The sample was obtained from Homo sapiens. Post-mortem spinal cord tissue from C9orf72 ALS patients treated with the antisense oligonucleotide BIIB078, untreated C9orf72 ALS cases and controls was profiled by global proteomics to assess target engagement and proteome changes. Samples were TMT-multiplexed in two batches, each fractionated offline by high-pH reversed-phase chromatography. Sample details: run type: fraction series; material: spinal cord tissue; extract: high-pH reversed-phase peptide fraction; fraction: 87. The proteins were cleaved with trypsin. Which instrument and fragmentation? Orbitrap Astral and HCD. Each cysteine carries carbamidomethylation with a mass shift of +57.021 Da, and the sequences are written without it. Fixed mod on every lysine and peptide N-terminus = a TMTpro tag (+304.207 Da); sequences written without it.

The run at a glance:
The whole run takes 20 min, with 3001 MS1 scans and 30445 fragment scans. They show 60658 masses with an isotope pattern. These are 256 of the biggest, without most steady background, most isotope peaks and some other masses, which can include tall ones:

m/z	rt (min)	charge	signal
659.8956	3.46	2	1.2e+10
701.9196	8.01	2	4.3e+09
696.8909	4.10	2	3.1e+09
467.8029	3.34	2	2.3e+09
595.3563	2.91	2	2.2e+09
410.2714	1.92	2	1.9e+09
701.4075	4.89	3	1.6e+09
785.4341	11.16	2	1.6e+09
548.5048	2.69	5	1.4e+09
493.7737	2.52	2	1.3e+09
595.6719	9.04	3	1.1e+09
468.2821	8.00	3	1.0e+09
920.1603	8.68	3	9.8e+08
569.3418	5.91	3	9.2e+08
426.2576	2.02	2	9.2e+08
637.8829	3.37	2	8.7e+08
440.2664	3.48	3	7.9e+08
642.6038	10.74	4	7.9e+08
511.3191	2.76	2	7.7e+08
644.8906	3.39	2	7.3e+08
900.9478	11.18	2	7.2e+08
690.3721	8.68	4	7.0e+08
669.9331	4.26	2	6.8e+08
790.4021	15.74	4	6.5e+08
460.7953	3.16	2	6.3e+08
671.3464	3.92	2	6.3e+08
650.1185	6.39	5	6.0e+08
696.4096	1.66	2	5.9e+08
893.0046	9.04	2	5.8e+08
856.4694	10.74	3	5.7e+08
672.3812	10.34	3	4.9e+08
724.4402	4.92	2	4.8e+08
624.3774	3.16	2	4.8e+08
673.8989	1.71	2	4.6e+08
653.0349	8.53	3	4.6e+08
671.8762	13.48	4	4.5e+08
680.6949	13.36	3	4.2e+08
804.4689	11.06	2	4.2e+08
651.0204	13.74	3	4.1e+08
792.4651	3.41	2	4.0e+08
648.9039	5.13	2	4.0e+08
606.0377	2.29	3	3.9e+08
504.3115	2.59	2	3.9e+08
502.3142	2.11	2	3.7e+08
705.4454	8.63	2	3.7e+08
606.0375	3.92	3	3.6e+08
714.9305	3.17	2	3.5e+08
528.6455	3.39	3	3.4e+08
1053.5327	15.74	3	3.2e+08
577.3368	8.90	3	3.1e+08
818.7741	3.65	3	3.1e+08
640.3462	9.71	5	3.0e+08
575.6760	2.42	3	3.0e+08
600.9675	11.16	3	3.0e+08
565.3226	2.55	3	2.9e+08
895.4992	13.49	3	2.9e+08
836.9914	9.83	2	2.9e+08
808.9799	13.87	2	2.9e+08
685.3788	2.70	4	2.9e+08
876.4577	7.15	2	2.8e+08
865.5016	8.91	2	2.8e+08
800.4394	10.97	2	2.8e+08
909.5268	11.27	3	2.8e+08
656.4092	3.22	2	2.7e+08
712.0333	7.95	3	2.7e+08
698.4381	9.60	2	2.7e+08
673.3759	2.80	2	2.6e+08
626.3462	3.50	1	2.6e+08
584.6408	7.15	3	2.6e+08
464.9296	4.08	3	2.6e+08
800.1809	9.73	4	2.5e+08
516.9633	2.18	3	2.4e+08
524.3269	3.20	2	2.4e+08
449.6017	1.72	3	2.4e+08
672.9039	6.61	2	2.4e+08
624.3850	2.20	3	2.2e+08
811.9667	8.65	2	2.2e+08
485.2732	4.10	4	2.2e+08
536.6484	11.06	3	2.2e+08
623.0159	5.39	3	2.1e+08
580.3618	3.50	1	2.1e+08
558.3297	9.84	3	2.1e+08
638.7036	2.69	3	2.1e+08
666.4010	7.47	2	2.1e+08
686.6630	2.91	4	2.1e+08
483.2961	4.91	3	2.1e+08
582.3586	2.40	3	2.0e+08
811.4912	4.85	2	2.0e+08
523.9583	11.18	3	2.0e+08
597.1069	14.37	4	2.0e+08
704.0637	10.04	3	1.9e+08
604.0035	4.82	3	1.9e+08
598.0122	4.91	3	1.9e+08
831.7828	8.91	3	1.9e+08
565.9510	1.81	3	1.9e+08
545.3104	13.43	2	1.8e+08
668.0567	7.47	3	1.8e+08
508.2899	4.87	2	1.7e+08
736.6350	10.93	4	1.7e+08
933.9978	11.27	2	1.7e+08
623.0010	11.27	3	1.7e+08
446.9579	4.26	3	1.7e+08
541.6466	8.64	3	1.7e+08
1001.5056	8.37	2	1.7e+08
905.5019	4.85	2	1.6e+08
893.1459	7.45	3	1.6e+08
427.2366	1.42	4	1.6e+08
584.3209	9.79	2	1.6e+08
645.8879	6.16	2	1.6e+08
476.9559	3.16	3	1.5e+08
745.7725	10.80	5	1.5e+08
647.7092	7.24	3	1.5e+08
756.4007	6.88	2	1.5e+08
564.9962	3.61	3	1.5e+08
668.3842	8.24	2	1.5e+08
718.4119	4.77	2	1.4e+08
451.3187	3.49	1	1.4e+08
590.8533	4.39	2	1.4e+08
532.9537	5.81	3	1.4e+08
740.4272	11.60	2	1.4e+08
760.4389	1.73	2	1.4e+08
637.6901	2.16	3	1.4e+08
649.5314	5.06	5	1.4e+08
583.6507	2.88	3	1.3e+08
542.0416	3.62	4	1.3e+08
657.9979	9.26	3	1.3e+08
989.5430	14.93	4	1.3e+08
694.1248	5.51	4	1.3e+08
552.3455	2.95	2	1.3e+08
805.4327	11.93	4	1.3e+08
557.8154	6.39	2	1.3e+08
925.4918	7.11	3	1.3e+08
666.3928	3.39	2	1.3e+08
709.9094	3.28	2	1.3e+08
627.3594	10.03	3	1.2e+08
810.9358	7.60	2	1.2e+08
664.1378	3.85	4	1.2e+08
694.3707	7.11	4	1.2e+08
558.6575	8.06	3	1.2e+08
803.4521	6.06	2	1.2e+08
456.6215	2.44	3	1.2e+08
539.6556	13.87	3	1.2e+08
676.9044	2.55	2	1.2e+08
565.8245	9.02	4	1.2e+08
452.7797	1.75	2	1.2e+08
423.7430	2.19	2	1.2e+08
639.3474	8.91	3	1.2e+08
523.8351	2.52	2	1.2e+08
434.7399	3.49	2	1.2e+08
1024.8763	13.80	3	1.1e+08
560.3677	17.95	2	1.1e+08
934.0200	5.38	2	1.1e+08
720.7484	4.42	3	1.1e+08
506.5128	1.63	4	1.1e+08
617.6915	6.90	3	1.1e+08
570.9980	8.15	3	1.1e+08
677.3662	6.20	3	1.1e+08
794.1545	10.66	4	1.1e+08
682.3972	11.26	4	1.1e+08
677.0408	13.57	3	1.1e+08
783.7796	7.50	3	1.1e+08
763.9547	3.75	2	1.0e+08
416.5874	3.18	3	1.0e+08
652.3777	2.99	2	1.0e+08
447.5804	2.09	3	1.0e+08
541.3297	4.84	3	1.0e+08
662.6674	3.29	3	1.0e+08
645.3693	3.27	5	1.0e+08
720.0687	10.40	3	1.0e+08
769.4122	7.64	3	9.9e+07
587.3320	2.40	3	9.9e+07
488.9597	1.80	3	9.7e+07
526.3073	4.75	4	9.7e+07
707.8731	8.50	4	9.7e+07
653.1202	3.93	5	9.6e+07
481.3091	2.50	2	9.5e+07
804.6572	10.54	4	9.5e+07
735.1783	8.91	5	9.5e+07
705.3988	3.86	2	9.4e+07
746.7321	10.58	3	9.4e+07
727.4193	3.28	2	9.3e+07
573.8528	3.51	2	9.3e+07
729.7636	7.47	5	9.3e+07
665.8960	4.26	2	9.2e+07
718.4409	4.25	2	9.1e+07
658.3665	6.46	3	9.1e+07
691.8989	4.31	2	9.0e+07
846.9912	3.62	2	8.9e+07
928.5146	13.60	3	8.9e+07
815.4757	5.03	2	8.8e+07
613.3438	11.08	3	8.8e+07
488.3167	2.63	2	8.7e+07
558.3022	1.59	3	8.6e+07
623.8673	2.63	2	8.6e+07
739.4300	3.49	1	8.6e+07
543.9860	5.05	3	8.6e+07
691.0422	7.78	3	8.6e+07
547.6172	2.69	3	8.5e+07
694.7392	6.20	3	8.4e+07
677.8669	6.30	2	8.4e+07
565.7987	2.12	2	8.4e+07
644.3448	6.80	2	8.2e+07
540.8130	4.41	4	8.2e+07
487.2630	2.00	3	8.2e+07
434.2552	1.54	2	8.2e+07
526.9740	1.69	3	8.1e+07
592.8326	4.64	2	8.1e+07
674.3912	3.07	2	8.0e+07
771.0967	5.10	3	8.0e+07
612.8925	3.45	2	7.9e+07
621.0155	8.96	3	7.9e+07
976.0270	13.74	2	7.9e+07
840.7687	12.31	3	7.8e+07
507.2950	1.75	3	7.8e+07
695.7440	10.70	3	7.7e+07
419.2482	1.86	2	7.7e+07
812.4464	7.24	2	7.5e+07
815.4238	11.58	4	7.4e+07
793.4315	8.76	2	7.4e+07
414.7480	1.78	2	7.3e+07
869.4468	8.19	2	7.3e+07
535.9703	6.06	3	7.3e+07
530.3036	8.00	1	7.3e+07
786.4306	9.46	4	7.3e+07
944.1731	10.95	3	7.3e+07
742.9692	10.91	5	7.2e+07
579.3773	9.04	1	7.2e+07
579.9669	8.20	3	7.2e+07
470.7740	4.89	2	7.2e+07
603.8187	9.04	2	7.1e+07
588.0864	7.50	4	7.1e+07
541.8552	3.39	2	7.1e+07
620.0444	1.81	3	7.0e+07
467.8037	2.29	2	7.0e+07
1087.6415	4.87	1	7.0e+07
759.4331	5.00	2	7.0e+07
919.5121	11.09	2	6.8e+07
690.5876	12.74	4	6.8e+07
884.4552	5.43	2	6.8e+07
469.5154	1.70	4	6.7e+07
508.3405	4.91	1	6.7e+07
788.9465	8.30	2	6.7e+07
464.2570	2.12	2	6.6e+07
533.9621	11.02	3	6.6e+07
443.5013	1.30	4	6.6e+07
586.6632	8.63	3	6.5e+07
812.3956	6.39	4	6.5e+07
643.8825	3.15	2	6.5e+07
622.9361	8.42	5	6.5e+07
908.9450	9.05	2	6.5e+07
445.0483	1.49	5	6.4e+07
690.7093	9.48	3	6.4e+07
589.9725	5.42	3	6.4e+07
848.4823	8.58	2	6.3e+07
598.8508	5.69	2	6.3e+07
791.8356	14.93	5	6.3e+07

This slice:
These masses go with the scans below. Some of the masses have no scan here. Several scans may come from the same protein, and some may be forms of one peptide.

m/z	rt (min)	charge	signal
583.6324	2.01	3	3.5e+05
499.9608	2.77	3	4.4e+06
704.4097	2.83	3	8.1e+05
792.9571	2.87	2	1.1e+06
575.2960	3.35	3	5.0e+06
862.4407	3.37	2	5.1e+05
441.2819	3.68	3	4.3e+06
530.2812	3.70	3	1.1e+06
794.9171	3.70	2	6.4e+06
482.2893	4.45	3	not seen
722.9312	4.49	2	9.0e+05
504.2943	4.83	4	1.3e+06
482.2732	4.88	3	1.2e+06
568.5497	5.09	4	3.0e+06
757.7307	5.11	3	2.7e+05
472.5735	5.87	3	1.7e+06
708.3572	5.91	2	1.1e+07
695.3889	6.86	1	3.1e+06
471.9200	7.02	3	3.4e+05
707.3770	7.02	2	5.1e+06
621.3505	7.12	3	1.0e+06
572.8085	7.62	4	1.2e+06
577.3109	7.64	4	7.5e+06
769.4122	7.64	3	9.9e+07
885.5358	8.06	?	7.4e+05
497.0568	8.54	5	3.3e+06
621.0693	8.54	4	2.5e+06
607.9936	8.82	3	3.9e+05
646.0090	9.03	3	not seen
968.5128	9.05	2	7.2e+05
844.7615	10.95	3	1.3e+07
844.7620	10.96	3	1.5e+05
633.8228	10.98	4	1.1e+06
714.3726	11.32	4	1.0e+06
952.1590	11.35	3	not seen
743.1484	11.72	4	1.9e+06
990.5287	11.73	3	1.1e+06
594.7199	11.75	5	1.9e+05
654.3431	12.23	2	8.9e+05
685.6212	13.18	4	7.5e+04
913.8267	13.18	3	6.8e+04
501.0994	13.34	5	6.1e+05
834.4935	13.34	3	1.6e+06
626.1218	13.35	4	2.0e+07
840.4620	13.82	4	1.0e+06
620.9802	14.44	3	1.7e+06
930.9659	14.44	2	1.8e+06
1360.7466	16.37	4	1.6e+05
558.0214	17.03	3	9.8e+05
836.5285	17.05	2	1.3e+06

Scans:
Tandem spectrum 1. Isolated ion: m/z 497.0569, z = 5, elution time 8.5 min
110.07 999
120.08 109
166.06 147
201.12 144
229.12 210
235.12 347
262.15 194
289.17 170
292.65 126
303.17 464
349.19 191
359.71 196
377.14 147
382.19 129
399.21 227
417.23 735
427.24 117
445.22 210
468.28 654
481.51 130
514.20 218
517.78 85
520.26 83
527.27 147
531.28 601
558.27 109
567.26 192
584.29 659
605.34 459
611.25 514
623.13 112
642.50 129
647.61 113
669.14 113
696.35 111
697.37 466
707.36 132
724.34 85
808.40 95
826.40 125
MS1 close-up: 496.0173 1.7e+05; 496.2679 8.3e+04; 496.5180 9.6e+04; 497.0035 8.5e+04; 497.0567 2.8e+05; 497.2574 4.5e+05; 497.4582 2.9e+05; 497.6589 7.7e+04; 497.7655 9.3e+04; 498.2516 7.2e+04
What each peak is: 262.15 y2 +SR; 399.21 y3 +H; 527.27 y4 +Q; 584.29 y5 +G; 292.65 y5++; 697.37 y6 +L; 349.19 y6++; 520.26 y9++ +NDI; 468.28 b1 +Y; 605.34 b2 +H; 303.17 b2++; 359.71 b3++ +I; 417.23 b4++ +D; 531.28 b6++ +LD; 567.26 y5-NH3; 201.12 internal ID-CO; 229.12 internal ID; 235.12 internal PH; 377.14 internal FND; 382.19 internal PHF; 514.20 internal HFND; 611.25 internal PHFND; 724.34 internal PHFNDI; 110.07 Imm-H; 120.08 Imm-F
Putative peptide: YHIDLDPHFNDILGQHSR (99%)

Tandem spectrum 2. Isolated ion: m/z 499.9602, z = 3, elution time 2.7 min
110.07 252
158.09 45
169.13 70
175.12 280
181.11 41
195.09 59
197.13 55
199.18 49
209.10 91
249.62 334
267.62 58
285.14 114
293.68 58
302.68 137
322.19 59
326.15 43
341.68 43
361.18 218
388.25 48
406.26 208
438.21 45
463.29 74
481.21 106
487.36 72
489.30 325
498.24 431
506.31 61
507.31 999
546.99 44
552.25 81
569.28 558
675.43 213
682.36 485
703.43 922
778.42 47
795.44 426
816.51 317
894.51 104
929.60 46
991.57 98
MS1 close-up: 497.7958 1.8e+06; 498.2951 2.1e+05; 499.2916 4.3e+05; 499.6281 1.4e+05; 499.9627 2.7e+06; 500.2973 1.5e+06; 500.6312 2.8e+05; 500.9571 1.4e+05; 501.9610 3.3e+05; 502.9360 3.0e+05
What each peak is: 175.12 y1 +R; 361.18 y3 +GE; 498.24 y4 +H; 249.62 y4++; 569.28 y5 +A; 285.14 y5++; 682.36 y6 +L; 341.68 y6++; 795.44 y7 +L; 894.51 y8 +V; 991.57 y9 +P; 406.26 b1 +T; 507.31 b2 +T; 703.43 b4 +PV; 816.51 b5 +L; 929.60 b6 +L; 158.09 y1-NH3; 481.21 y4-NH3; 552.25 y5-NH3; 778.42 y7-NH3; 489.30 b2-H2O; 675.43 a4; 169.13 internal PV-CO; 181.11 internal AH-CO; 195.09 internal HG; 197.13 internal PV; 209.10 internal AH; 322.19 internal LAH; 110.07 Imm-H
Putative peptide: TTPVLLAHGER (99%)

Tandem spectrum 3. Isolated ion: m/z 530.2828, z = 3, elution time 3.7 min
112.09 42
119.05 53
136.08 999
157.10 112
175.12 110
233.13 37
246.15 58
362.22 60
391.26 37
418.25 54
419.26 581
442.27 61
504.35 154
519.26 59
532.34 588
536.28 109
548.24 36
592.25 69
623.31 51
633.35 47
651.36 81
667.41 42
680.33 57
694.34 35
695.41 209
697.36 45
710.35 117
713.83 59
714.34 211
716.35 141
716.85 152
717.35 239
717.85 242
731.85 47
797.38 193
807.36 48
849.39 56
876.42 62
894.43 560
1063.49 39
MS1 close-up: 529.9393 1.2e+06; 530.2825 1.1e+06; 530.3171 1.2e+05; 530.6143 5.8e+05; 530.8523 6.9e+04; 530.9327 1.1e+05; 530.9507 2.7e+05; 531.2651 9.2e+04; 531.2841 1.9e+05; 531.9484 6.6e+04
What each peak is: 175.12 y1 +R; 536.28 y4 +PYT; 623.31 y5 +S; 710.35 y6 +S; 797.38 y7 +S; 894.43 y8 +P; 419.26 b1 +N; 532.34 b2 +L; 695.41 b3 +Y; 519.26 y4-NH3; 876.42 y8-H2O; 391.26 a1; 504.35 a2; 667.41 a3; 112.09 Imm-R-NH3; 136.08 Imm-Y
Putative peptide: NLYPSSSPYTR (99%)

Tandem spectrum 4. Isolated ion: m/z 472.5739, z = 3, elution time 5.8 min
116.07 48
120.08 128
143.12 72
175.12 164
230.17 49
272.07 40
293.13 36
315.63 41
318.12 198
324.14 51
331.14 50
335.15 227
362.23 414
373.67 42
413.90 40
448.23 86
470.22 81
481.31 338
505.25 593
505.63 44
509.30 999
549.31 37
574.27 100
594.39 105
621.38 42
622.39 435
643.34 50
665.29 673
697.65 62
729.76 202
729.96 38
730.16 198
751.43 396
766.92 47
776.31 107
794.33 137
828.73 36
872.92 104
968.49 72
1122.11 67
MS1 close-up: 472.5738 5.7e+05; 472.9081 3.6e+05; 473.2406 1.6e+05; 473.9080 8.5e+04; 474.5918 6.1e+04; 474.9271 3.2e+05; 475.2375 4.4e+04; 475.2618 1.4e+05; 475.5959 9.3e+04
What each peak is: 175.12 y1 +R; 335.15 y2 +C; 448.23 y3 +I; 505.25 y4 +G; 665.29 y5 +C; 794.33 y6 +E; 362.23 b1 +G; 509.30 b2 +F; 622.39 b3 +L; 751.43 b4 +E; 318.12 y2-NH3; 776.31 y6-H2O; 481.31 a2; 594.39 a3; 331.14 internal CGI; 120.08 Imm-F
Putative peptide: GFLECGICR (99%)

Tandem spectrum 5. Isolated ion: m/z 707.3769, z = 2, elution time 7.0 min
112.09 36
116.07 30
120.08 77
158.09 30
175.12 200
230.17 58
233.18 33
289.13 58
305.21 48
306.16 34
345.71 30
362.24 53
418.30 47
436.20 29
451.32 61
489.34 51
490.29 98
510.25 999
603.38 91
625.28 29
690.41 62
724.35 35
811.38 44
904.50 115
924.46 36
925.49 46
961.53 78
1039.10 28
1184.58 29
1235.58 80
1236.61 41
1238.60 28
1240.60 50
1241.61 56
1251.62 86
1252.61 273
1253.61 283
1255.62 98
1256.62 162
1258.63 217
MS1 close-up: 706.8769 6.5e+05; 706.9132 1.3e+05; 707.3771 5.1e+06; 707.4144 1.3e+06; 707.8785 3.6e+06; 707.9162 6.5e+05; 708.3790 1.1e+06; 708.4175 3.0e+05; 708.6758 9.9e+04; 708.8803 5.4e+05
What each peak is: 175.12 y1 +R; 306.16 y2 +M; 510.25 y4 +GF; 625.28 y5 +D; 724.35 y6 +V; 811.38 y7 +S; 924.46 y8 +I; 362.24 b1 +G; 490.29 b2 +Q; 603.38 b3 +I; 690.41 b4 +S; 904.50 b6 +VD; 961.53 b7 +G; 158.09 y1-NH3; 289.13 y2-NH3; 436.20 y3-NH3; 112.09 Imm-R-NH3; 120.08 Imm-F; 305.21 intact tag
Putative peptide: GQISVDGFMR (99%)

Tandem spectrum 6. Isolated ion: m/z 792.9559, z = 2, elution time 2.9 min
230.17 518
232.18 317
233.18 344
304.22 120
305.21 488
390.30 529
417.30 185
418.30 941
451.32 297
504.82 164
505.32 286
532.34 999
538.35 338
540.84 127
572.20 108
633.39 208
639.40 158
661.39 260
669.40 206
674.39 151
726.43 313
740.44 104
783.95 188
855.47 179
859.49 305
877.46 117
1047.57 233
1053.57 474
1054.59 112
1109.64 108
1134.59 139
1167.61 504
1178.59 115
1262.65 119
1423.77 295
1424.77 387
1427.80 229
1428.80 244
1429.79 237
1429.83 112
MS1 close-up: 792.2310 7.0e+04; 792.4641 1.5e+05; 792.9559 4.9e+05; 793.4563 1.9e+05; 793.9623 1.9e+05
What each peak is: 451.32 y1 +K; 538.35 y2 +S; 639.40 y3 +T; 726.43 y4 +S; 855.47 y5 +E; 1053.57 y7 +PT; 1167.61 y8 +N; 418.30 b1 +I; 532.34 b2 +N; 859.49 b5 +PTE; 1047.57 b7 +ST; 1134.59 b8 +S; 390.30 a1; 783.95 p-H2O++; 305.21 intact tag
Putative peptide: INPTESTSK (99%)

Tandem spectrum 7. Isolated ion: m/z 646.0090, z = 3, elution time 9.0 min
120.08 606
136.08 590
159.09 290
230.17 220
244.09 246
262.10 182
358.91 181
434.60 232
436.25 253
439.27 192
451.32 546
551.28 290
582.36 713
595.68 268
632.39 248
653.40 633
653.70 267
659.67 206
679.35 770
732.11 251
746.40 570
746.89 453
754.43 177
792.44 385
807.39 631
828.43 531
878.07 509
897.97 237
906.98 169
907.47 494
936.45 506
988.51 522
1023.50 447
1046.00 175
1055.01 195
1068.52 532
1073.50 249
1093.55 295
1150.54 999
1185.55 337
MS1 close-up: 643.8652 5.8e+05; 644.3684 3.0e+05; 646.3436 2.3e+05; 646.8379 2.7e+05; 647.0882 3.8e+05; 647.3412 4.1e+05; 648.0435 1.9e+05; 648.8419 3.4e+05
What each peak is: 451.32 y1 +K; 582.36 y2 +M; 653.40 y3 +A; 436.25 b1 +M; 551.28 b2 +D; 679.35 b3 +Q; 807.39 b4 +Q; 936.45 b5 +E; 120.08 Imm-F
Putative peptide: MDQQEFSIAMK (99%)

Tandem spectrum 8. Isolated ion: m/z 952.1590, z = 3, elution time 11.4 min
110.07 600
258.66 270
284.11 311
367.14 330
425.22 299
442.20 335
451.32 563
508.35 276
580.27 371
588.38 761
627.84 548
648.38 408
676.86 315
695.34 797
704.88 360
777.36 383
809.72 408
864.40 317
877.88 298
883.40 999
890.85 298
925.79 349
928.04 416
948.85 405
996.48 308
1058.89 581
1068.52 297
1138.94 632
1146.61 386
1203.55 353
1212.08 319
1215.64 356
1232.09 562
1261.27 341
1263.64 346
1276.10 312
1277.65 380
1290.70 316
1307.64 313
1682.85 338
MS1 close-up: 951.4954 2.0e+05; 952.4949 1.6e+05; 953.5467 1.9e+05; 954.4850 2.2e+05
What each peak is: 451.32 y1 +K; 588.38 y2 +H; 1290.70 y8; 695.34 b4; 883.40 b6 +MG; 996.48 b7 +I; 110.07 Imm-H
Putative peptide: SGMDMGIVNAGNLPVYDDIHK (90%)

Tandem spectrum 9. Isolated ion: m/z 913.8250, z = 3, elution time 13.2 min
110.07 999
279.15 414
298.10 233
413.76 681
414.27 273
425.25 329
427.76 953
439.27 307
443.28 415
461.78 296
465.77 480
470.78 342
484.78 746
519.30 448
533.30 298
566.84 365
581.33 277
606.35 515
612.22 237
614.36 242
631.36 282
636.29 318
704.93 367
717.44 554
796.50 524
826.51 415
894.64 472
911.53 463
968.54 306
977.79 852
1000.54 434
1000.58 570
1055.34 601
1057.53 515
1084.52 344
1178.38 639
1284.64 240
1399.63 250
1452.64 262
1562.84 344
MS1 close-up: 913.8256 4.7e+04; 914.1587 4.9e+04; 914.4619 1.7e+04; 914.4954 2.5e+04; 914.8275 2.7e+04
What each peak is: 796.50 y8; 911.53 y9 +D; 717.44 b4; 427.76 b5++ +H; 968.54 b6 +N; 484.78 b6++; 533.30 b7++ +P; 1057.53 b17++; 581.33 b8-NH3++; 631.36 b9-H2O++; 110.07 Imm-H
Putative peptide: LELGHNPLTYAGEEDGLALPGLR (90%)

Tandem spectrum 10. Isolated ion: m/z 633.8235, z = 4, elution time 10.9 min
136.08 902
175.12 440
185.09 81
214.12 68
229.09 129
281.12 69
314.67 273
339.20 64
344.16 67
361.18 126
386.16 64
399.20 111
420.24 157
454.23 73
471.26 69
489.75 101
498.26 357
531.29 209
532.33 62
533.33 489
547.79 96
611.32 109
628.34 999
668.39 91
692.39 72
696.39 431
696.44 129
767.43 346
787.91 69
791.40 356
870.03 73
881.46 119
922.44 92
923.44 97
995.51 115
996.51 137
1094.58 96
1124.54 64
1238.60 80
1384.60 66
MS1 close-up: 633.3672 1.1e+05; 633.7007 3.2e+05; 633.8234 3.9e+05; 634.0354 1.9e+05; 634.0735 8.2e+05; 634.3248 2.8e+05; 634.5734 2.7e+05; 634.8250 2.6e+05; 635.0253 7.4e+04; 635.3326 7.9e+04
What each peak is: 175.12 y1 +R; 361.18 y3 +AD; 531.29 y5 +GI; 628.34 y6 +P; 314.67 y6++; 791.40 y7 +Y; 922.44 y8 +M; 1124.54 y10 +TT; 420.24 b1 +D; 533.33 b2 +L; 696.39 b3 +Y; 767.43 b4 +A; 881.46 b5 +N; 995.51 b6 +N; 1094.58 b7 +V; 344.16 y3-NH3; 611.32 y6-NH3; 668.39 a3; 214.12 internal NV; 229.09 internal NN; 339.20 internal PGIA; 399.20 internal ANNV; 136.08 Imm-Y; 923.44 y8 isotope; 996.51 b6 isotope
Putative peptide: DLYANNVLSGGTTMYPGIADR (99%)

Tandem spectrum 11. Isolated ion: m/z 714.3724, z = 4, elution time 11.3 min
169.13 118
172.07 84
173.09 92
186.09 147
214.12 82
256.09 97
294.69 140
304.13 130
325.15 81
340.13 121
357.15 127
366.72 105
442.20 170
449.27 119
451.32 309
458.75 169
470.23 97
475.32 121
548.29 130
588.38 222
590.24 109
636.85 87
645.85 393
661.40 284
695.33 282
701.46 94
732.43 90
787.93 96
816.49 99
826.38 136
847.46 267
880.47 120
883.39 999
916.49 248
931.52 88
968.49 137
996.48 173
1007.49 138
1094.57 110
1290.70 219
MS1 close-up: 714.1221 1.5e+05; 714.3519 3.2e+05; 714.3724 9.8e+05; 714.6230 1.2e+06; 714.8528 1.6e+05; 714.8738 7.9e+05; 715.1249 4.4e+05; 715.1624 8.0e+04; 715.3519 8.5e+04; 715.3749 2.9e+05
Same neutral mass as scan 8, in a different charge state and at about the same time. Recurring here: that scan's b4, b6, b7, y1, y2 and y8.
What each peak is: 451.32 y1 +K; 588.38 y2 +H; 294.69 y2++; 701.46 y3 +I; 816.49 y4 +D; 931.52 y5 +D; 1094.57 y6 +Y; 1290.70 y8 +PV; 645.85 y8++; 787.93 y11++ +GNL; 880.47 y13++ +NA; 449.27 b2 +SG; 695.33 b4 +MD; 826.38 b5 +M; 883.39 b6 +G; 996.48 b7 +I; 636.85 y8-H2O++; 968.49 a7; 172.07 internal GN; 186.09 internal NA; 214.12 internal VN; 357.15 internal NAGN; 590.24 internal PVYDD
Putative peptide: SGMDMGIVNAGNLPVYDDIHK (99%)

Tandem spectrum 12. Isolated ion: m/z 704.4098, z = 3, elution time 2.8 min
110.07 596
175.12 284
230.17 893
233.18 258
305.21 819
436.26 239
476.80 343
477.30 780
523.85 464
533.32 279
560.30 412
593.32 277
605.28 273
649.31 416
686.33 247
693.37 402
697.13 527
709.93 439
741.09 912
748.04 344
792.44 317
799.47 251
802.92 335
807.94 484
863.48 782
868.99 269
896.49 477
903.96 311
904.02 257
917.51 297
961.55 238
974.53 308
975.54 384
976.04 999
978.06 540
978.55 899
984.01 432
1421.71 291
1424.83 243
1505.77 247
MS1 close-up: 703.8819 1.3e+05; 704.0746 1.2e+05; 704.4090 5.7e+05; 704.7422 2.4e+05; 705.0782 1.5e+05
What each peak is: 709.93 y7++; 477.30 b2 +AT; 693.37 b4 +SE; 792.44 b5 +V; 863.48 b6 +A; 305.21 intact tag
Putative peptide: ATSEVASDYKK (99%)

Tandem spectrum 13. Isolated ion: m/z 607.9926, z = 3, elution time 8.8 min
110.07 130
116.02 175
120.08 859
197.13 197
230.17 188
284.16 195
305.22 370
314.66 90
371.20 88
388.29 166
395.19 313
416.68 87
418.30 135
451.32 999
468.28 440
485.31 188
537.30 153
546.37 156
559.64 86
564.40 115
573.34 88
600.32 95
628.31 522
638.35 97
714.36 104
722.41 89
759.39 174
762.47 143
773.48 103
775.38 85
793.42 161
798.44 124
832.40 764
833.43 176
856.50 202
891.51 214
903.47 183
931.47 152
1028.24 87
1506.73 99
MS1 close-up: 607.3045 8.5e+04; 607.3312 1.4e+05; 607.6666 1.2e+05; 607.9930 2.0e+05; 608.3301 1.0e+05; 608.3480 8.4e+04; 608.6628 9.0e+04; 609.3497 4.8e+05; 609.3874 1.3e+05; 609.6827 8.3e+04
What each peak is: 451.32 y1 +K; 564.40 y2 +L; 762.47 y4 +DT(-h2o); 891.51 y5 +E; 468.28 b1 +Y; 628.31 b2 +C; 775.38 b3 +F; 832.40 b4 +G; 931.47 b5 +V; 903.47 a5; 197.13 internal T(-h2o)L; 120.08 Imm-F; 305.22 intact tag
Putative peptide: YCFGVEDT(-h2o)LK (45%) or YCFGVED(-h2o)TLK (40%)

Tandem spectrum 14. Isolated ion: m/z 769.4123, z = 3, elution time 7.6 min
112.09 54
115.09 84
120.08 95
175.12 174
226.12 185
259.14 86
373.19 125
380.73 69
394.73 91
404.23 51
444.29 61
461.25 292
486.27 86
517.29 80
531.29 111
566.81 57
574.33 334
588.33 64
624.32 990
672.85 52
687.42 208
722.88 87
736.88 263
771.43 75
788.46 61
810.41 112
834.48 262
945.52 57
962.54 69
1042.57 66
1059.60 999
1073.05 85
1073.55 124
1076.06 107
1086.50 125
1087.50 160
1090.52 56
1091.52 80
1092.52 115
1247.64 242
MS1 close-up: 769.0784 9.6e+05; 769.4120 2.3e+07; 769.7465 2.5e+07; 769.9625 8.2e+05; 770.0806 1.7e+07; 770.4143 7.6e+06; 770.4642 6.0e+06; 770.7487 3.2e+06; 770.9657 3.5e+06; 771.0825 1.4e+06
What each peak is: 175.12 y1 +R; 404.23 y4 +GAT; 461.25 y5 +G; 574.33 y6 +I; 687.42 y7 +I; 834.48 y8 +F; 962.54 y9 +Q; 1059.60 y10 +P; 788.46 b4; 394.73 b4++; 531.29 b6++ +IC; 566.81 b7++ +A; 1247.64 b8 +D; 624.32 b8++; 672.85 b9++ +P; 736.88 b10++ +Q; 810.41 b11++ +F; 259.14 y2-NH3; 945.52 y9-NH3; 1042.57 y10-NH3; 771.43 b4-NH3; 226.12 internal PQ; 373.19 internal PQF; 486.27 internal PQFI; 112.09 Imm-R-NH3; 120.08 Imm-F
Putative peptide: RPTEICADPQFIIGGATR (99%)

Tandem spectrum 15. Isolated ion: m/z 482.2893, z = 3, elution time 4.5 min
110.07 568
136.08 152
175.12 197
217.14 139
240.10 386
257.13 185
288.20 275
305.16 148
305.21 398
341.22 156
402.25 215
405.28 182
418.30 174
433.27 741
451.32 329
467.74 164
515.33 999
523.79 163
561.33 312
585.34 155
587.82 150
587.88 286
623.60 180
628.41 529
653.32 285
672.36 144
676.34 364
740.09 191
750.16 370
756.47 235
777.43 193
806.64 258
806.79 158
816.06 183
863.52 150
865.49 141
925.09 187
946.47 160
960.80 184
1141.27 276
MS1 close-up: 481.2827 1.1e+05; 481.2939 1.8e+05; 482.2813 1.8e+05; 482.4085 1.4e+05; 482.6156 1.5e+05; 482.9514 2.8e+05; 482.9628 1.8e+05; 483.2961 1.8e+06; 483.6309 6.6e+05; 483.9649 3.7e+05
What each peak is: 175.12 y1 +R; 288.20 y2 +L; 402.25 y3 +N; 515.33 y4 +L; 628.41 y5 +L; 756.47 y6 +Q; 433.27 b1 +Q; 561.33 b2 +Q; 672.36 b3-NH3; 405.28 a1; 341.22 internal LLN; 305.21 intact tag
Putative peptide: QQQQLLNLR (99%)

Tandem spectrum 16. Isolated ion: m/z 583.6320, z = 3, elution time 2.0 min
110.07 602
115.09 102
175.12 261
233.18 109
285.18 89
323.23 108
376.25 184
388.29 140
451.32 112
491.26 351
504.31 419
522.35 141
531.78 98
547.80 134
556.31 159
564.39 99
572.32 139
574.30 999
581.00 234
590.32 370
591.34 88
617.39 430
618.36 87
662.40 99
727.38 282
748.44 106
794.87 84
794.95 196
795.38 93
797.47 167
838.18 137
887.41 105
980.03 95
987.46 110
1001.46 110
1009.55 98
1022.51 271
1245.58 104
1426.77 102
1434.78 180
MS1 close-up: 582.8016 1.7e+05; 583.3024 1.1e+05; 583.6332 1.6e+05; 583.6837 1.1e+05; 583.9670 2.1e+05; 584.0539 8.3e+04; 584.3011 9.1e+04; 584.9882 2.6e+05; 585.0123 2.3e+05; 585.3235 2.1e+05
What each peak is: 175.12 y1 +R; 491.26 y5; 590.32 y6 +V; 727.38 y7 +H; 887.41 y8 +C; 1001.46 y9 +N; 1245.58 y11 +LM; 376.25 b1 +A; 504.31 b2 +Q; 617.39 b3 +L; 748.44 b4 +M; 1022.51 b6 +NC; 110.07 Imm-H
Putative peptide: AQLMNCHVSAGTR (99%)

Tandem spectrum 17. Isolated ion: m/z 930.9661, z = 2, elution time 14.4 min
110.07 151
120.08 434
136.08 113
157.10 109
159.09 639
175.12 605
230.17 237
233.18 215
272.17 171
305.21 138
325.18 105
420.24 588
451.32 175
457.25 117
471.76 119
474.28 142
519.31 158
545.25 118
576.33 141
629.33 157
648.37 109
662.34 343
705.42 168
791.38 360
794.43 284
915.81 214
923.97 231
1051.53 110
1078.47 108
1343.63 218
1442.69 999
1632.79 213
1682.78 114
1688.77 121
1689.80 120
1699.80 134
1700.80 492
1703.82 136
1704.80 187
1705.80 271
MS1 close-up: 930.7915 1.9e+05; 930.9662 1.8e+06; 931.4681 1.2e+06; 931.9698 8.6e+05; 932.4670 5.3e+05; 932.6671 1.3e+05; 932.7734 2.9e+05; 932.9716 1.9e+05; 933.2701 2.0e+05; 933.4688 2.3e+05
What each peak is: 175.12 y1 +R; 474.28 y3 +WL; 662.34 y5 +GM; 791.38 y6 +E; 420.24 b1 +D; 519.31 b2 +V; 576.33 b3 +G; 794.43 b5 +AF; 457.25 y3-NH3; 120.08 Imm-F; 159.09 Imm-W; 305.21 intact tag
Putative peptide: DVGAFFEEGMWLR (99%)

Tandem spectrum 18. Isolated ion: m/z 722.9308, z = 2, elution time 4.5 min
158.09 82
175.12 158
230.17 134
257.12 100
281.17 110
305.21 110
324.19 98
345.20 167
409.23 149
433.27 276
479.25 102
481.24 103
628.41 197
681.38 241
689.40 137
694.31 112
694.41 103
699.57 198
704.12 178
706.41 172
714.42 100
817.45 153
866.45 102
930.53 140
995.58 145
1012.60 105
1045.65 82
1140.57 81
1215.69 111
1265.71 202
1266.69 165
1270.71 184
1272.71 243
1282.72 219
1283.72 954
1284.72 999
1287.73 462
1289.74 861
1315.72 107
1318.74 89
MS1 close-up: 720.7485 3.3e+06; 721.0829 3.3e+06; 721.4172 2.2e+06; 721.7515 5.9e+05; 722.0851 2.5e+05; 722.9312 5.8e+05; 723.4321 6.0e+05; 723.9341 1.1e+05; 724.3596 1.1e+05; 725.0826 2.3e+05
The same neutral mass as scan 15, at another charge and at about the same time. The peaks in common include scan 15's b1, y1 and y5.
What each peak is: 175.12 y1 +R; 628.41 y5; 1012.60 y8 +QQQ; 433.27 b1 +Q; 689.40 b3 +QQ; 817.45 b4 +Q; 930.53 b5 +L; 158.09 y1-NH3; 995.58 y8-NH3; 714.42 p-NH3++; 305.21 intact tag
Putative peptide: QQQQLLNLR (99%)

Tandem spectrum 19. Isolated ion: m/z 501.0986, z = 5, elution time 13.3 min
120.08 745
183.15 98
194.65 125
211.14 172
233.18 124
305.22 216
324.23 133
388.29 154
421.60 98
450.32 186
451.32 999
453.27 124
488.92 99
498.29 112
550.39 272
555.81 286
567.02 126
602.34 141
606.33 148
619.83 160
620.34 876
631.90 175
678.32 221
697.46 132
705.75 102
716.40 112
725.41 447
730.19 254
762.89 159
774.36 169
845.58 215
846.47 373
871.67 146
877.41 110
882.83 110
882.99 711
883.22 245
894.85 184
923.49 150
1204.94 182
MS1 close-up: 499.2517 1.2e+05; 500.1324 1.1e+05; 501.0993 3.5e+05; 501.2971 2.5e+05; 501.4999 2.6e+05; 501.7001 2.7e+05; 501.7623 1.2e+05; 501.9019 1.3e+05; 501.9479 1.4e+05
What each peak is: 451.32 y1 +K; 550.39 y2 +V; 697.46 y3 +F; 631.90 y8++; 678.32 b3 +EED; 555.81 b4++ +K; 620.34 b5++ +E; 725.41 b7++ +PL; 846.47 b9++ +IE; 716.40 b7-H2O++; 183.15 internal PL-CO; 211.14 internal PL; 324.23 internal PLI; 453.27 internal EPLI; 120.08 Imm-F
Putative peptide: EEDKEPLIELFVK (99%)

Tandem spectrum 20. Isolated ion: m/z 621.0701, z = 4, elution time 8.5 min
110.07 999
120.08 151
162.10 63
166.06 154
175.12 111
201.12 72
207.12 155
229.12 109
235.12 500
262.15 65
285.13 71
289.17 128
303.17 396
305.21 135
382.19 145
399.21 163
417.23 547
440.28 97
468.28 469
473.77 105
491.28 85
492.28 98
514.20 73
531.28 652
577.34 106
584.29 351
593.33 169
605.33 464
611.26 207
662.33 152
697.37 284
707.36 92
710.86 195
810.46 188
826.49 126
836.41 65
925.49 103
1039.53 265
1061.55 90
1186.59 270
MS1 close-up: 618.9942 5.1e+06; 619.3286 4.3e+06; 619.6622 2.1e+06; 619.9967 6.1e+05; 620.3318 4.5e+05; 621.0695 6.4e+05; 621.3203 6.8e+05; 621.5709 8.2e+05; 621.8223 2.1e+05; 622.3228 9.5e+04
The same neutral mass as scan 1, in a different charge state and at about the same time. Recurring here: that scan's b2, b2++, b4++, b6++, y2, y3, y5 and y6.
What each peak is: 175.12 y1 +R; 262.15 y2 +S; 399.21 y3 +H; 584.29 y5 +GQ; 697.37 y6 +L; 810.46 y7 +I; 925.49 y8 +D; 1039.53 y9 +N; 1186.59 y10 +F; 662.33 y11++ +H; 710.86 y12++ +P; 468.28 b1 +Y; 605.33 b2 +H; 303.17 b2++; 417.23 b4++ +ID; 473.77 b5++ +L; 1061.55 b6 +D; 531.28 b6++; 836.41 b11++; 382.19 y3-NH3; 440.28 a1; 577.34 a2; 201.12 internal ID-CO; 207.12 internal PH-CO; 229.12 internal ID; 235.12 internal PH; 285.13 internal HF; 514.20 internal HFND; 611.26 internal PHFND; 110.07 Imm-H; 120.08 Imm-F; 305.21 intact tag
Putative peptide: YHIDLDPHFNDILGQHSR (99%)

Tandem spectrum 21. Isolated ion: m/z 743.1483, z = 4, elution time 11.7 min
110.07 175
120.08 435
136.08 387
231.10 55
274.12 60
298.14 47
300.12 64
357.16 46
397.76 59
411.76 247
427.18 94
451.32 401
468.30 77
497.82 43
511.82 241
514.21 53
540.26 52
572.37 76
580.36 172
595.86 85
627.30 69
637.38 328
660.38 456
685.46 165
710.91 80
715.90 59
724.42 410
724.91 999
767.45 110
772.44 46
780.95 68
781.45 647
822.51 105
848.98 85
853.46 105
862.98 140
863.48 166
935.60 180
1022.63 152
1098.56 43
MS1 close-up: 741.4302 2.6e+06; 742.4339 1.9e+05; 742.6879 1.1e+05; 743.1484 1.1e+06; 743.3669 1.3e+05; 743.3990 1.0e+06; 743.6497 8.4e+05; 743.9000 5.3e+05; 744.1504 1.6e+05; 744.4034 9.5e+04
What each peak is: 451.32 y1 +K; 580.36 y2 +E; 637.38 y3 +G; 724.42 y4 +S; 853.46 y5 +E; 1098.56 y8 +GST; 572.37 b3 +GPL; 685.46 b4 +L; 822.51 b5 +H; 411.76 b5++; 935.60 b6 +I; 468.30 b6++; 1022.63 b7 +S; 511.82 b7++; 595.86 b9++ +PA; 660.38 b10++ +E; 724.91 b11++ +E; 781.45 b12++ +L; 862.98 b13++ +Y; 715.90 b11-H2O++; 772.44 b12-H2O++; 231.10 internal TE; 298.14 internal PAE; 427.18 internal PAEE; 540.26 internal PAEEL; 110.07 Imm-H; 120.08 Imm-F; 136.08 Imm-Y; 863.48 b13++ isotope
Putative peptide: GPLLHISPAEELYFGSTESGEK (99%)

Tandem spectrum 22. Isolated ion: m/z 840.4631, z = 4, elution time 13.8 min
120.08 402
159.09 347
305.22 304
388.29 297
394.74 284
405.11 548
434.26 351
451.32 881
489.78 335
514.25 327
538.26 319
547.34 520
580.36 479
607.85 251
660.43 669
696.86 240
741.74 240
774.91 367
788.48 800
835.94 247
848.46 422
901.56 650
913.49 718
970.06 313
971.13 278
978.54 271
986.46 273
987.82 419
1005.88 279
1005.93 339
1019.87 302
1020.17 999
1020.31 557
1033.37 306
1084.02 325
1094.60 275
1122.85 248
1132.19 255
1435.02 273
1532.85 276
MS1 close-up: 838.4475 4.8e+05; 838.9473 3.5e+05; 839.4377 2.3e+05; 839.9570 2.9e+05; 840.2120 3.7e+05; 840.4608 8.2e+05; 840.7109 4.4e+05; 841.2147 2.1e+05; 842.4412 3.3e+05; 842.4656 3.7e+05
What each peak is: 451.32 y1 +K; 580.36 y2 +E; 978.54 y6; 489.78 y6++; 913.49 y10++; 970.06 y11++ +I; 434.26 b1 +E; 547.34 b2 +L; 660.43 b3 +L; 788.48 b4 +Q; 901.56 b5 +L; 405.11 internal CED; 848.46 internal WNKD; 159.09 Imm-W; 305.22 intact tag
Putative peptide: ELLQLCEDLIWNKDPEATEK picked at isotope +2 (99%)

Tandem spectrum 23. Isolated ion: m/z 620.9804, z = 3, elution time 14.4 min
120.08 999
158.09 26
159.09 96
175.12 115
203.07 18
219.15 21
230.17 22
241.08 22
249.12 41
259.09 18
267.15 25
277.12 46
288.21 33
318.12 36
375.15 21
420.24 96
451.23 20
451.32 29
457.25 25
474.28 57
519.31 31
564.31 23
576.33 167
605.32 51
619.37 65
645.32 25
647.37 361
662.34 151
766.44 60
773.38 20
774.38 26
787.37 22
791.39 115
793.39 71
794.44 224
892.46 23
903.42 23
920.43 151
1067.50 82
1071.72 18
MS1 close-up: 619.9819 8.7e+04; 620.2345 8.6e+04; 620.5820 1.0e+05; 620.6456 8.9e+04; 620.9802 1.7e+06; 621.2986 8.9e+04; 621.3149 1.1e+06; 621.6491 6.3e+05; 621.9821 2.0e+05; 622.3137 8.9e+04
Same neutral mass as scan 17, at another charge and at about the same time. Shared peaks include scan 17's b1, b2, b3, b5, y1, y3, y5 and y6.
What each peak is: 175.12 y1 +R; 288.21 y2 +L; 474.28 y3 +W; 605.32 y4 +M; 662.34 y5 +G; 791.39 y6 +E; 920.43 y7 +E; 1067.50 y8 +F; 420.24 b1 +D; 519.31 b2 +V; 576.33 b3 +G; 647.37 b4 +A; 794.44 b5 +F; 158.09 y1-NH3; 457.25 y3-NH3; 645.32 y5-NH3; 773.38 y6-H2O; 619.37 a4; 766.44 a5; 241.08 internal EE-H2O; 249.12 internal FE-CO; 259.09 internal EE; 277.12 internal FE; 318.12 internal MW; 375.15 internal GMW; 120.08 Imm-F; 159.09 Imm-W
Putative peptide: DVGAFFEEGMWLR (99%)

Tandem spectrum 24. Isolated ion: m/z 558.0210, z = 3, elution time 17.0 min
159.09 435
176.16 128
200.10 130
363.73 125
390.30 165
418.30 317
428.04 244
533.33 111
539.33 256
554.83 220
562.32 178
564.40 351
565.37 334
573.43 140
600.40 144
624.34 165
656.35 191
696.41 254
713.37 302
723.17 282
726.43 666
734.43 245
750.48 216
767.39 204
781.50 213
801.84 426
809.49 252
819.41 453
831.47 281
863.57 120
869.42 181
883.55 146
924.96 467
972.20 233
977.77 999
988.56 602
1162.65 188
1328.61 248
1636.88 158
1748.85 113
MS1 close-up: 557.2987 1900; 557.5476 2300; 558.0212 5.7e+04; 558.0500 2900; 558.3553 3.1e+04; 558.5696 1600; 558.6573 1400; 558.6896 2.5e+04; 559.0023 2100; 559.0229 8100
What each peak is: 564.40 y2 +LK; 750.48 y3 +W; 863.57 y4 +L; 418.30 b1 +L; 565.37 b2 +F; 696.41 b3 +M; 809.49 b4 +I; 390.30 a1; 159.09 Imm-W
Putative peptide: LFMILWLK (99%)

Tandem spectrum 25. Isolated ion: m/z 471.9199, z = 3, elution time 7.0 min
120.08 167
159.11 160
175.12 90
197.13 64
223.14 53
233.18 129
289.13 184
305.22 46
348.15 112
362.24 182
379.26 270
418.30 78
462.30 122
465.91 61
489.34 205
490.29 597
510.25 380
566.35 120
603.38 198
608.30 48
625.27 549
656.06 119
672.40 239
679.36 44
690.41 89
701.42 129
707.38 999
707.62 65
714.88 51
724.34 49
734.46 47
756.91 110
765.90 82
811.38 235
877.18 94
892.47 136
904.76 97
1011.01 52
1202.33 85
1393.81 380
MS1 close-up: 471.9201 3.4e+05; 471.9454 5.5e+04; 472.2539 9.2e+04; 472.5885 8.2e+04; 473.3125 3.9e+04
Same neutral mass as scan 5, at another charge and at about the same time. Shared peaks include scan 5's b2, b3, b4, y1, y4, y5, y6 and y7.
What each peak is: 175.12 y1 +R; 510.25 y4 +GFM; 625.27 y5 +D; 724.34 y6 +V; 811.38 y7 +S; 362.24 b1 +G; 490.29 b2 +Q; 603.38 b3 +I; 690.41 b4 +S; 289.13 y2-NH3; 672.40 b4-H2O; 462.30 a2; 465.91 p-H2O+++; 707.38 p++; 120.08 Imm-F; 305.22 intact tag
Putative peptide: GQISVDGFMR (99%)

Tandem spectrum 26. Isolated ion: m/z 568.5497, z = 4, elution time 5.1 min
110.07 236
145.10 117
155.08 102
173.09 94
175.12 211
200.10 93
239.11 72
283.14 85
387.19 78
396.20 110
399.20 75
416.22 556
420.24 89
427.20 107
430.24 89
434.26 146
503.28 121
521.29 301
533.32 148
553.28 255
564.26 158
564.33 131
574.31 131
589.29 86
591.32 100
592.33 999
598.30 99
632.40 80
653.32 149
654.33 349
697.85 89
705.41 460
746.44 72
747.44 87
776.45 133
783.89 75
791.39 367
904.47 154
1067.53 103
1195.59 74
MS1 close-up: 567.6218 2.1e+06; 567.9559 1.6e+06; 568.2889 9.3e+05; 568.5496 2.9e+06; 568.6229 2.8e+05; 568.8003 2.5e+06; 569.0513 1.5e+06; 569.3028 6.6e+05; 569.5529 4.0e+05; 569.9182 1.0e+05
What each peak is: 175.12 y1 +R; 416.22 y4 +PSG; 553.28 y5 +H; 654.33 y6 +T; 791.39 y7 +H; 396.20 y7++; 904.47 y8 +L; 1067.53 y9 +Y; 1195.59 y10 +Q; 598.30 y10++; 697.85 y12++ +AQ; 783.89 y14++ +AT; 434.26 b1 +E; 521.29 b2 +S; 592.33 b3 +A; 705.41 b4 +L; 776.45 b5 +A; 200.10 y4-NH3++; 387.19 y7-H2O++; 589.29 y10-H2O++; 653.32 y11-H2O++; 503.28 b2-H2O; 574.31 b3-H2O; 564.33 a3; 145.10 internal AT-CO; 155.08 internal AT-H2O; 173.09 internal AT; 239.11 internal HT; 110.07 Imm-H
Putative peptide: ESALATAQQYLHTHPSGR (99%)

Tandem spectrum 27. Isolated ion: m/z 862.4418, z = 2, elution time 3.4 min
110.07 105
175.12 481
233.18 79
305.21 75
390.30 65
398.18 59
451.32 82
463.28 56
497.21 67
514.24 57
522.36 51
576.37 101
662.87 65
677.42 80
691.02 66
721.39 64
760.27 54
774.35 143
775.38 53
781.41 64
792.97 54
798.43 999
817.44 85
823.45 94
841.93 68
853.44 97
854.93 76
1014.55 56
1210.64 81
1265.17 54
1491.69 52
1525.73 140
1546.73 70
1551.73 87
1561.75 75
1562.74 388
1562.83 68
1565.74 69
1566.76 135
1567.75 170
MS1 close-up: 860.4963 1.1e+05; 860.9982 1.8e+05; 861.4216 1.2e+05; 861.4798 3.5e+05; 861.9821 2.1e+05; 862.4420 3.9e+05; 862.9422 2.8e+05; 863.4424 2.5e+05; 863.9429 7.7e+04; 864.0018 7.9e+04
What each peak is: 175.12 y1 +R; 514.24 y4 +HSD; 774.35 y6 +PY; 463.28 b2 +GT; 576.37 b3 +L; 677.42 b4 +T; 1210.64 b8; 775.38 b11++ +HSD; 497.21 y4-NH3; 853.44 p-H2O++; 398.18 internal PYH; 110.07 Imm-H; 305.21 intact tag
Putative peptide: GTLTLCPYHSDR (99%)

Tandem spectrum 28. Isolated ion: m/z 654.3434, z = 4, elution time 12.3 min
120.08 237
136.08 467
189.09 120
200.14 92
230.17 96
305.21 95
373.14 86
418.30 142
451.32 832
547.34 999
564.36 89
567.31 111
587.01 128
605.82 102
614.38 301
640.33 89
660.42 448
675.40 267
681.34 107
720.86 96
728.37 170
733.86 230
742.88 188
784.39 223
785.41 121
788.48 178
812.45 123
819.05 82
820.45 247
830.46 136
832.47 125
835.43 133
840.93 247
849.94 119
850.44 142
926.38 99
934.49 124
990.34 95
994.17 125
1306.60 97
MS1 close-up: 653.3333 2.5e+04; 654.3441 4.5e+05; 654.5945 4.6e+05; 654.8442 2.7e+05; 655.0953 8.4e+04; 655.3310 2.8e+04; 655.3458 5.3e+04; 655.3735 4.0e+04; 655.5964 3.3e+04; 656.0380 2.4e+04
What each peak is: 451.32 y1 +K; 614.38 y2 +Y; 830.46 y4 +DT; 733.86 y10++; 784.39 y11++ +T; 840.93 y12++ +L; 418.30 b1 +L; 547.34 b2 +E; 660.42 b3 +I; 820.45 b4 +C; 934.49 b5 +N; 812.45 y4-H2O; 189.09 internal TS; 136.08 Imm-Y; 305.21 intact tag
Putative peptide: LEICNLTPDTLTSDTYK with a sodium ion in place of a proton (+21.982 Da); the site is not settled (90%)

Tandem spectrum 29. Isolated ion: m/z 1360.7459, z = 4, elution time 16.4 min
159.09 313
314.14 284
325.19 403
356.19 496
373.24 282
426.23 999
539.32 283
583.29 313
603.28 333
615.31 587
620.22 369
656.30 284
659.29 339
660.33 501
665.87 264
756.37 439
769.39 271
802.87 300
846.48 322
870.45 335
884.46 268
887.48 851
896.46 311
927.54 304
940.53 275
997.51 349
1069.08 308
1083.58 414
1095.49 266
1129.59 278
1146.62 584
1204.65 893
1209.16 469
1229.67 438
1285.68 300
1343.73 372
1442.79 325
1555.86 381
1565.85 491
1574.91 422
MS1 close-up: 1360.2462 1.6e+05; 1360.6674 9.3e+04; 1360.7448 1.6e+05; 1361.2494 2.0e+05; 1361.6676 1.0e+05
What each peak is: none
Putative peptide: no peptide assigned

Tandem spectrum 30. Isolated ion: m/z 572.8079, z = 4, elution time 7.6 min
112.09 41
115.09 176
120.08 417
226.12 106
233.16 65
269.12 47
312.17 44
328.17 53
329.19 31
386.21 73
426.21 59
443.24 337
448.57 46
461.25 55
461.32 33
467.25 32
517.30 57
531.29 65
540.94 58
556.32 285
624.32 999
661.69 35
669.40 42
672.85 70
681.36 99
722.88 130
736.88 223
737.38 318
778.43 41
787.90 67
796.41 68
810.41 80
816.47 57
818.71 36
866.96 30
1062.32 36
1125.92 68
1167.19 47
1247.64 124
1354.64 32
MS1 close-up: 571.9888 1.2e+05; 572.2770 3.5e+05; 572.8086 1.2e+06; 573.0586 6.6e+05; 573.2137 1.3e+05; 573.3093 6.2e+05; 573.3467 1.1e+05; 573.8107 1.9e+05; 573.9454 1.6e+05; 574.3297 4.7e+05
Against scan 14, the neutral mass is about 18.01 Da lighter. Recurring here: that scan's b6++, b8, b8++, b9++, b10++ and b11++. Moved by the same mass: scan 14's y4 to 386.21, y5 to 443.24, y6 to 556.32, y7 to 669.40, y8 to 816.47.
What each peak is: 329.19 y3 +AT(-h2o)R; 386.21 y4 +G; 443.24 y5 +G; 556.32 y6 +I; 669.40 y7 +I; 816.47 y8 +F; 461.32 b1 +R; 531.29 b6++; 1247.64 b8 +AD; 624.32 b8++; 672.85 b9++ +P; 736.88 b10++ +Q; 810.41 b11++ +F; 866.96 b12++ +I; 312.17 y3-NH3; 426.21 y5-NH3; 226.12 internal PQ; 269.12 internal GGAT(-h2o); 112.09 Imm-R-NH3; 120.08 Imm-F; 737.38 b10++ isotope
Putative peptide: RPTEICADPQFIIGGAT(-h2o)R (85%)

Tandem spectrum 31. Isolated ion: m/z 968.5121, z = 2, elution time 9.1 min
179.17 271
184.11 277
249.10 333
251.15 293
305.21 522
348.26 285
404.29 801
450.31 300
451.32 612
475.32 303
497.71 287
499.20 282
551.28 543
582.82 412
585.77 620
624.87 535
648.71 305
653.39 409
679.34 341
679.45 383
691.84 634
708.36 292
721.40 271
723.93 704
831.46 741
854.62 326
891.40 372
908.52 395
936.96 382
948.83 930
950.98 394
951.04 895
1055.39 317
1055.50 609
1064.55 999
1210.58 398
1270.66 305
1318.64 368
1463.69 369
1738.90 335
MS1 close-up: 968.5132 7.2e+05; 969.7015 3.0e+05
Same neutral mass as scan 7, in a different charge state and at about the same time. Shared peaks include that scan's b2, b3, y1 and y3.
What each peak is: 451.32 y1 +K; 653.39 y3 +AM; 551.28 b2 +MD; 679.34 b3 +Q; 305.21 intact tag
Putative peptide: MDQQEFSIAMK (90%)

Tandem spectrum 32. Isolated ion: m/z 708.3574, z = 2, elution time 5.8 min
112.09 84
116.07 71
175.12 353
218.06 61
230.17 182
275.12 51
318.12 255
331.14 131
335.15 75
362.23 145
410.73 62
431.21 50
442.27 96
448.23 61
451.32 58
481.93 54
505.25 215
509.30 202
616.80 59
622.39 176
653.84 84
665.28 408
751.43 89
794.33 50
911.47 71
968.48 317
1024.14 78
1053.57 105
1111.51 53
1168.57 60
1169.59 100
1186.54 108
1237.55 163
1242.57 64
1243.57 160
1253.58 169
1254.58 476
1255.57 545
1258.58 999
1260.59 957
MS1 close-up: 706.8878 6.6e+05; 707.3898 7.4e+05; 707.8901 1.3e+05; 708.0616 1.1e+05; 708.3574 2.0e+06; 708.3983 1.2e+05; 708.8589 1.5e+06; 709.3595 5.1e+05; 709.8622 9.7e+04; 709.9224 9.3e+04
Same neutral mass as scan 4, in a different charge state and at about the same time. Shared peaks include scan 4's b3, b4, y1, y2, y3, y4, y5 and y6.
What each peak is: 175.12 y1 +R; 335.15 y2 +C; 448.23 y3 +I; 505.25 y4 +G; 665.28 y5 +C; 794.33 y6 +E; 362.23 b1 +G; 509.30 b2 +F; 622.39 b3 +L; 751.43 b4 +E; 911.47 b5 +C; 968.48 b6 +G; 318.12 y2-NH3; 431.21 y3-NH3; 331.14 internal CGI; 112.09 Imm-R-NH3
Putative peptide: GFLECGICR (99%)

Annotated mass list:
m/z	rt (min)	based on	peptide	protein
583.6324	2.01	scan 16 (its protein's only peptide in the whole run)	AQLMNCHVSAGTR	NACC1 (rests on one peptide)
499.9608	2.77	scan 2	TTPVLLAHGER	PSMD2
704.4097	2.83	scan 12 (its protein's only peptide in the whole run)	ATSEVASDYKK	SPTBN4 (rests on one peptide)
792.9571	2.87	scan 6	INPTESTSK	MOSPD2
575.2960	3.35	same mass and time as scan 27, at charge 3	GTLTLCPYHSDR	PSMD2
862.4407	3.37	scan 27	GTLTLCPYHSDR	PSMD2
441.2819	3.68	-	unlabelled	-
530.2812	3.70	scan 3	NLYPSSSPYTR	SUGT1
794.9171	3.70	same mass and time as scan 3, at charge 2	NLYPSSSPYTR	SUGT1
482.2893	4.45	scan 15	QQQQLLNLR	PLCB1
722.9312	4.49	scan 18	QQQQLLNLR	PLCB1
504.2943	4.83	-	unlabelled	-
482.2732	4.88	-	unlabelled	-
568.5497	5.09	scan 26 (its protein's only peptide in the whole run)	ESALATAQQYLHTHPSGR	AVIL (rests on one peptide)
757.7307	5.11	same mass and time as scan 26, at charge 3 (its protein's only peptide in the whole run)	ESALATAQQYLHTHPSGR	AVIL (rests on one peptide)
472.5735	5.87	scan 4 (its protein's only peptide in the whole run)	GFLECGICR	ITGB2 (rests on one peptide)
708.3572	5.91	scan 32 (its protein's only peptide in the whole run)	GFLECGICR	ITGB2 (rests on one peptide)
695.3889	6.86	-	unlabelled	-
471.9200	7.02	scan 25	GQISVDGFMR	PLCB1
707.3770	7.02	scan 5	GQISVDGFMR	PLCB1
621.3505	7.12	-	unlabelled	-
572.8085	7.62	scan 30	RPTEICADPQFIIGGAT(-h2o)R	CAPN2
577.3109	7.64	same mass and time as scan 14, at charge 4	RPTEICADPQFIIGGATR	CAPN2
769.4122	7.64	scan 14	RPTEICADPQFIIGGATR	CAPN2
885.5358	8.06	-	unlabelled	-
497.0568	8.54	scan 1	YHIDLDPHFNDILGQHSR	CSNK2A2
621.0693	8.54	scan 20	YHIDLDPHFNDILGQHSR	CSNK2A2
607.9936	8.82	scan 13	YCFGVEDT(-h2o)LK (site uncertain)	ETF1
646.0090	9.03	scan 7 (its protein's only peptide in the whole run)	MDQQEFSIAMK	ITSN2 (rests on one peptide)
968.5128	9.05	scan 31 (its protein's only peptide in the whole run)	MDQQEFSIAMK	ITSN2 (rests on one peptide)
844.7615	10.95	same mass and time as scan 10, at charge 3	DLYANNVLSGGTTMYPGIADR	ACTC1 (or a close relative)
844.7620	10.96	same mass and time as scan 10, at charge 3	DLYANNVLSGGTTMYPGIADR	ACTC1 (or a close relative)
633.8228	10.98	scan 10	DLYANNVLSGGTTMYPGIADR	ACTC1 (or a close relative)
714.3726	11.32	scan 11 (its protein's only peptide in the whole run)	SGMDMGIVNAGNLPVYDDIHK	MTR (rests on one peptide)
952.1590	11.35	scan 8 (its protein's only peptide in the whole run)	SGMDMGIVNAGNLPVYDDIHK	MTR (rests on one peptide)
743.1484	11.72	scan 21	GPLLHISPAEELYFGSTESGEK	MOSPD2
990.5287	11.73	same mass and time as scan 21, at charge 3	GPLLHISPAEELYFGSTESGEK	MOSPD2
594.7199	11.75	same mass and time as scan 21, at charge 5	GPLLHISPAEELYFGSTESGEK	MOSPD2
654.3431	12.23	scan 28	LEICNLTPDTLTSDTYK with a sodium ion in place of a proton (+21.982 Da) (unlocalised)	CAPN2
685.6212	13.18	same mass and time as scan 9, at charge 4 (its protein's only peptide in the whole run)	LELGHNPLTYAGEEDGLALPGLR	CHADL (rests on one peptide)
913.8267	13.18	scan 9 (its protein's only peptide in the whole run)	LELGHNPLTYAGEEDGLALPGLR	CHADL (rests on one peptide)
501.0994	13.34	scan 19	EEDKEPLIELFVK	CLIC4
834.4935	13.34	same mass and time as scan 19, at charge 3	EEDKEPLIELFVK	CLIC4
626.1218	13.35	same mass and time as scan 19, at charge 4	EEDKEPLIELFVK	CLIC4
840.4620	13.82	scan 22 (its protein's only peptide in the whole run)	ELLQLCEDLIWNKDPEATEK picked at isotope +2	MTR (rests on one peptide)
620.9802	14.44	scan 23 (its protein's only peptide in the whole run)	DVGAFFEEGMWLR	CNTNAP2 (rests on one peptide)
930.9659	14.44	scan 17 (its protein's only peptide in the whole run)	DVGAFFEEGMWLR	CNTNAP2 (rests on one peptide)
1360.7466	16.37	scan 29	unlabelled	-
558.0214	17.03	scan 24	LFMILWLK	CLIC4 (or a close relative)
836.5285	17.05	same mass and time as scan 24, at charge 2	LFMILWLK	CLIC4 (or a close relative)

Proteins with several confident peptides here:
- Scans 2 and 27: 2 peptides of 26S proteasome non-ATPase regulatory subunit 2 (PSMD2, Q13200). These scans cover residues 774-785 and 869-879 of its 908 residues.
- Scans 5, 15, 18 and 25: 2 peptides of 1-phosphatidylinositol 4,5-bisphosphate phosphodiesterase beta-1 (PLCB1, Q9NQ66). These scans cover residues 288-297 and 1012-1020 of its 1216 residues.
- Scans 6 and 21: 2 peptides of Motile sperm domain-containing protein 2 (MOSPD2, Q8NHP6). These scans cover residues 294-302 and 325-346 of its 518 residues.
- Scans 8, 11 and 22: 2 peptides of Methionine synthase (MTR, Q99707). These scans cover residues 605-645 of its 1265 residues.
- Scans 14, 28 and 30: 2 peptides of Calpain-2 catalytic subunit (CAPN2, P17655). These scans cover residues 77-94 and 338-354 of its 700 residues.
- Scans 19 and 24: 2 peptides of Chloride intracellular channel protein 4 (CLIC4, Q9Y696). These scans cover residues 12-24 and 41-48 of its 253 residues. 1 of the peptides could also come from a close relative.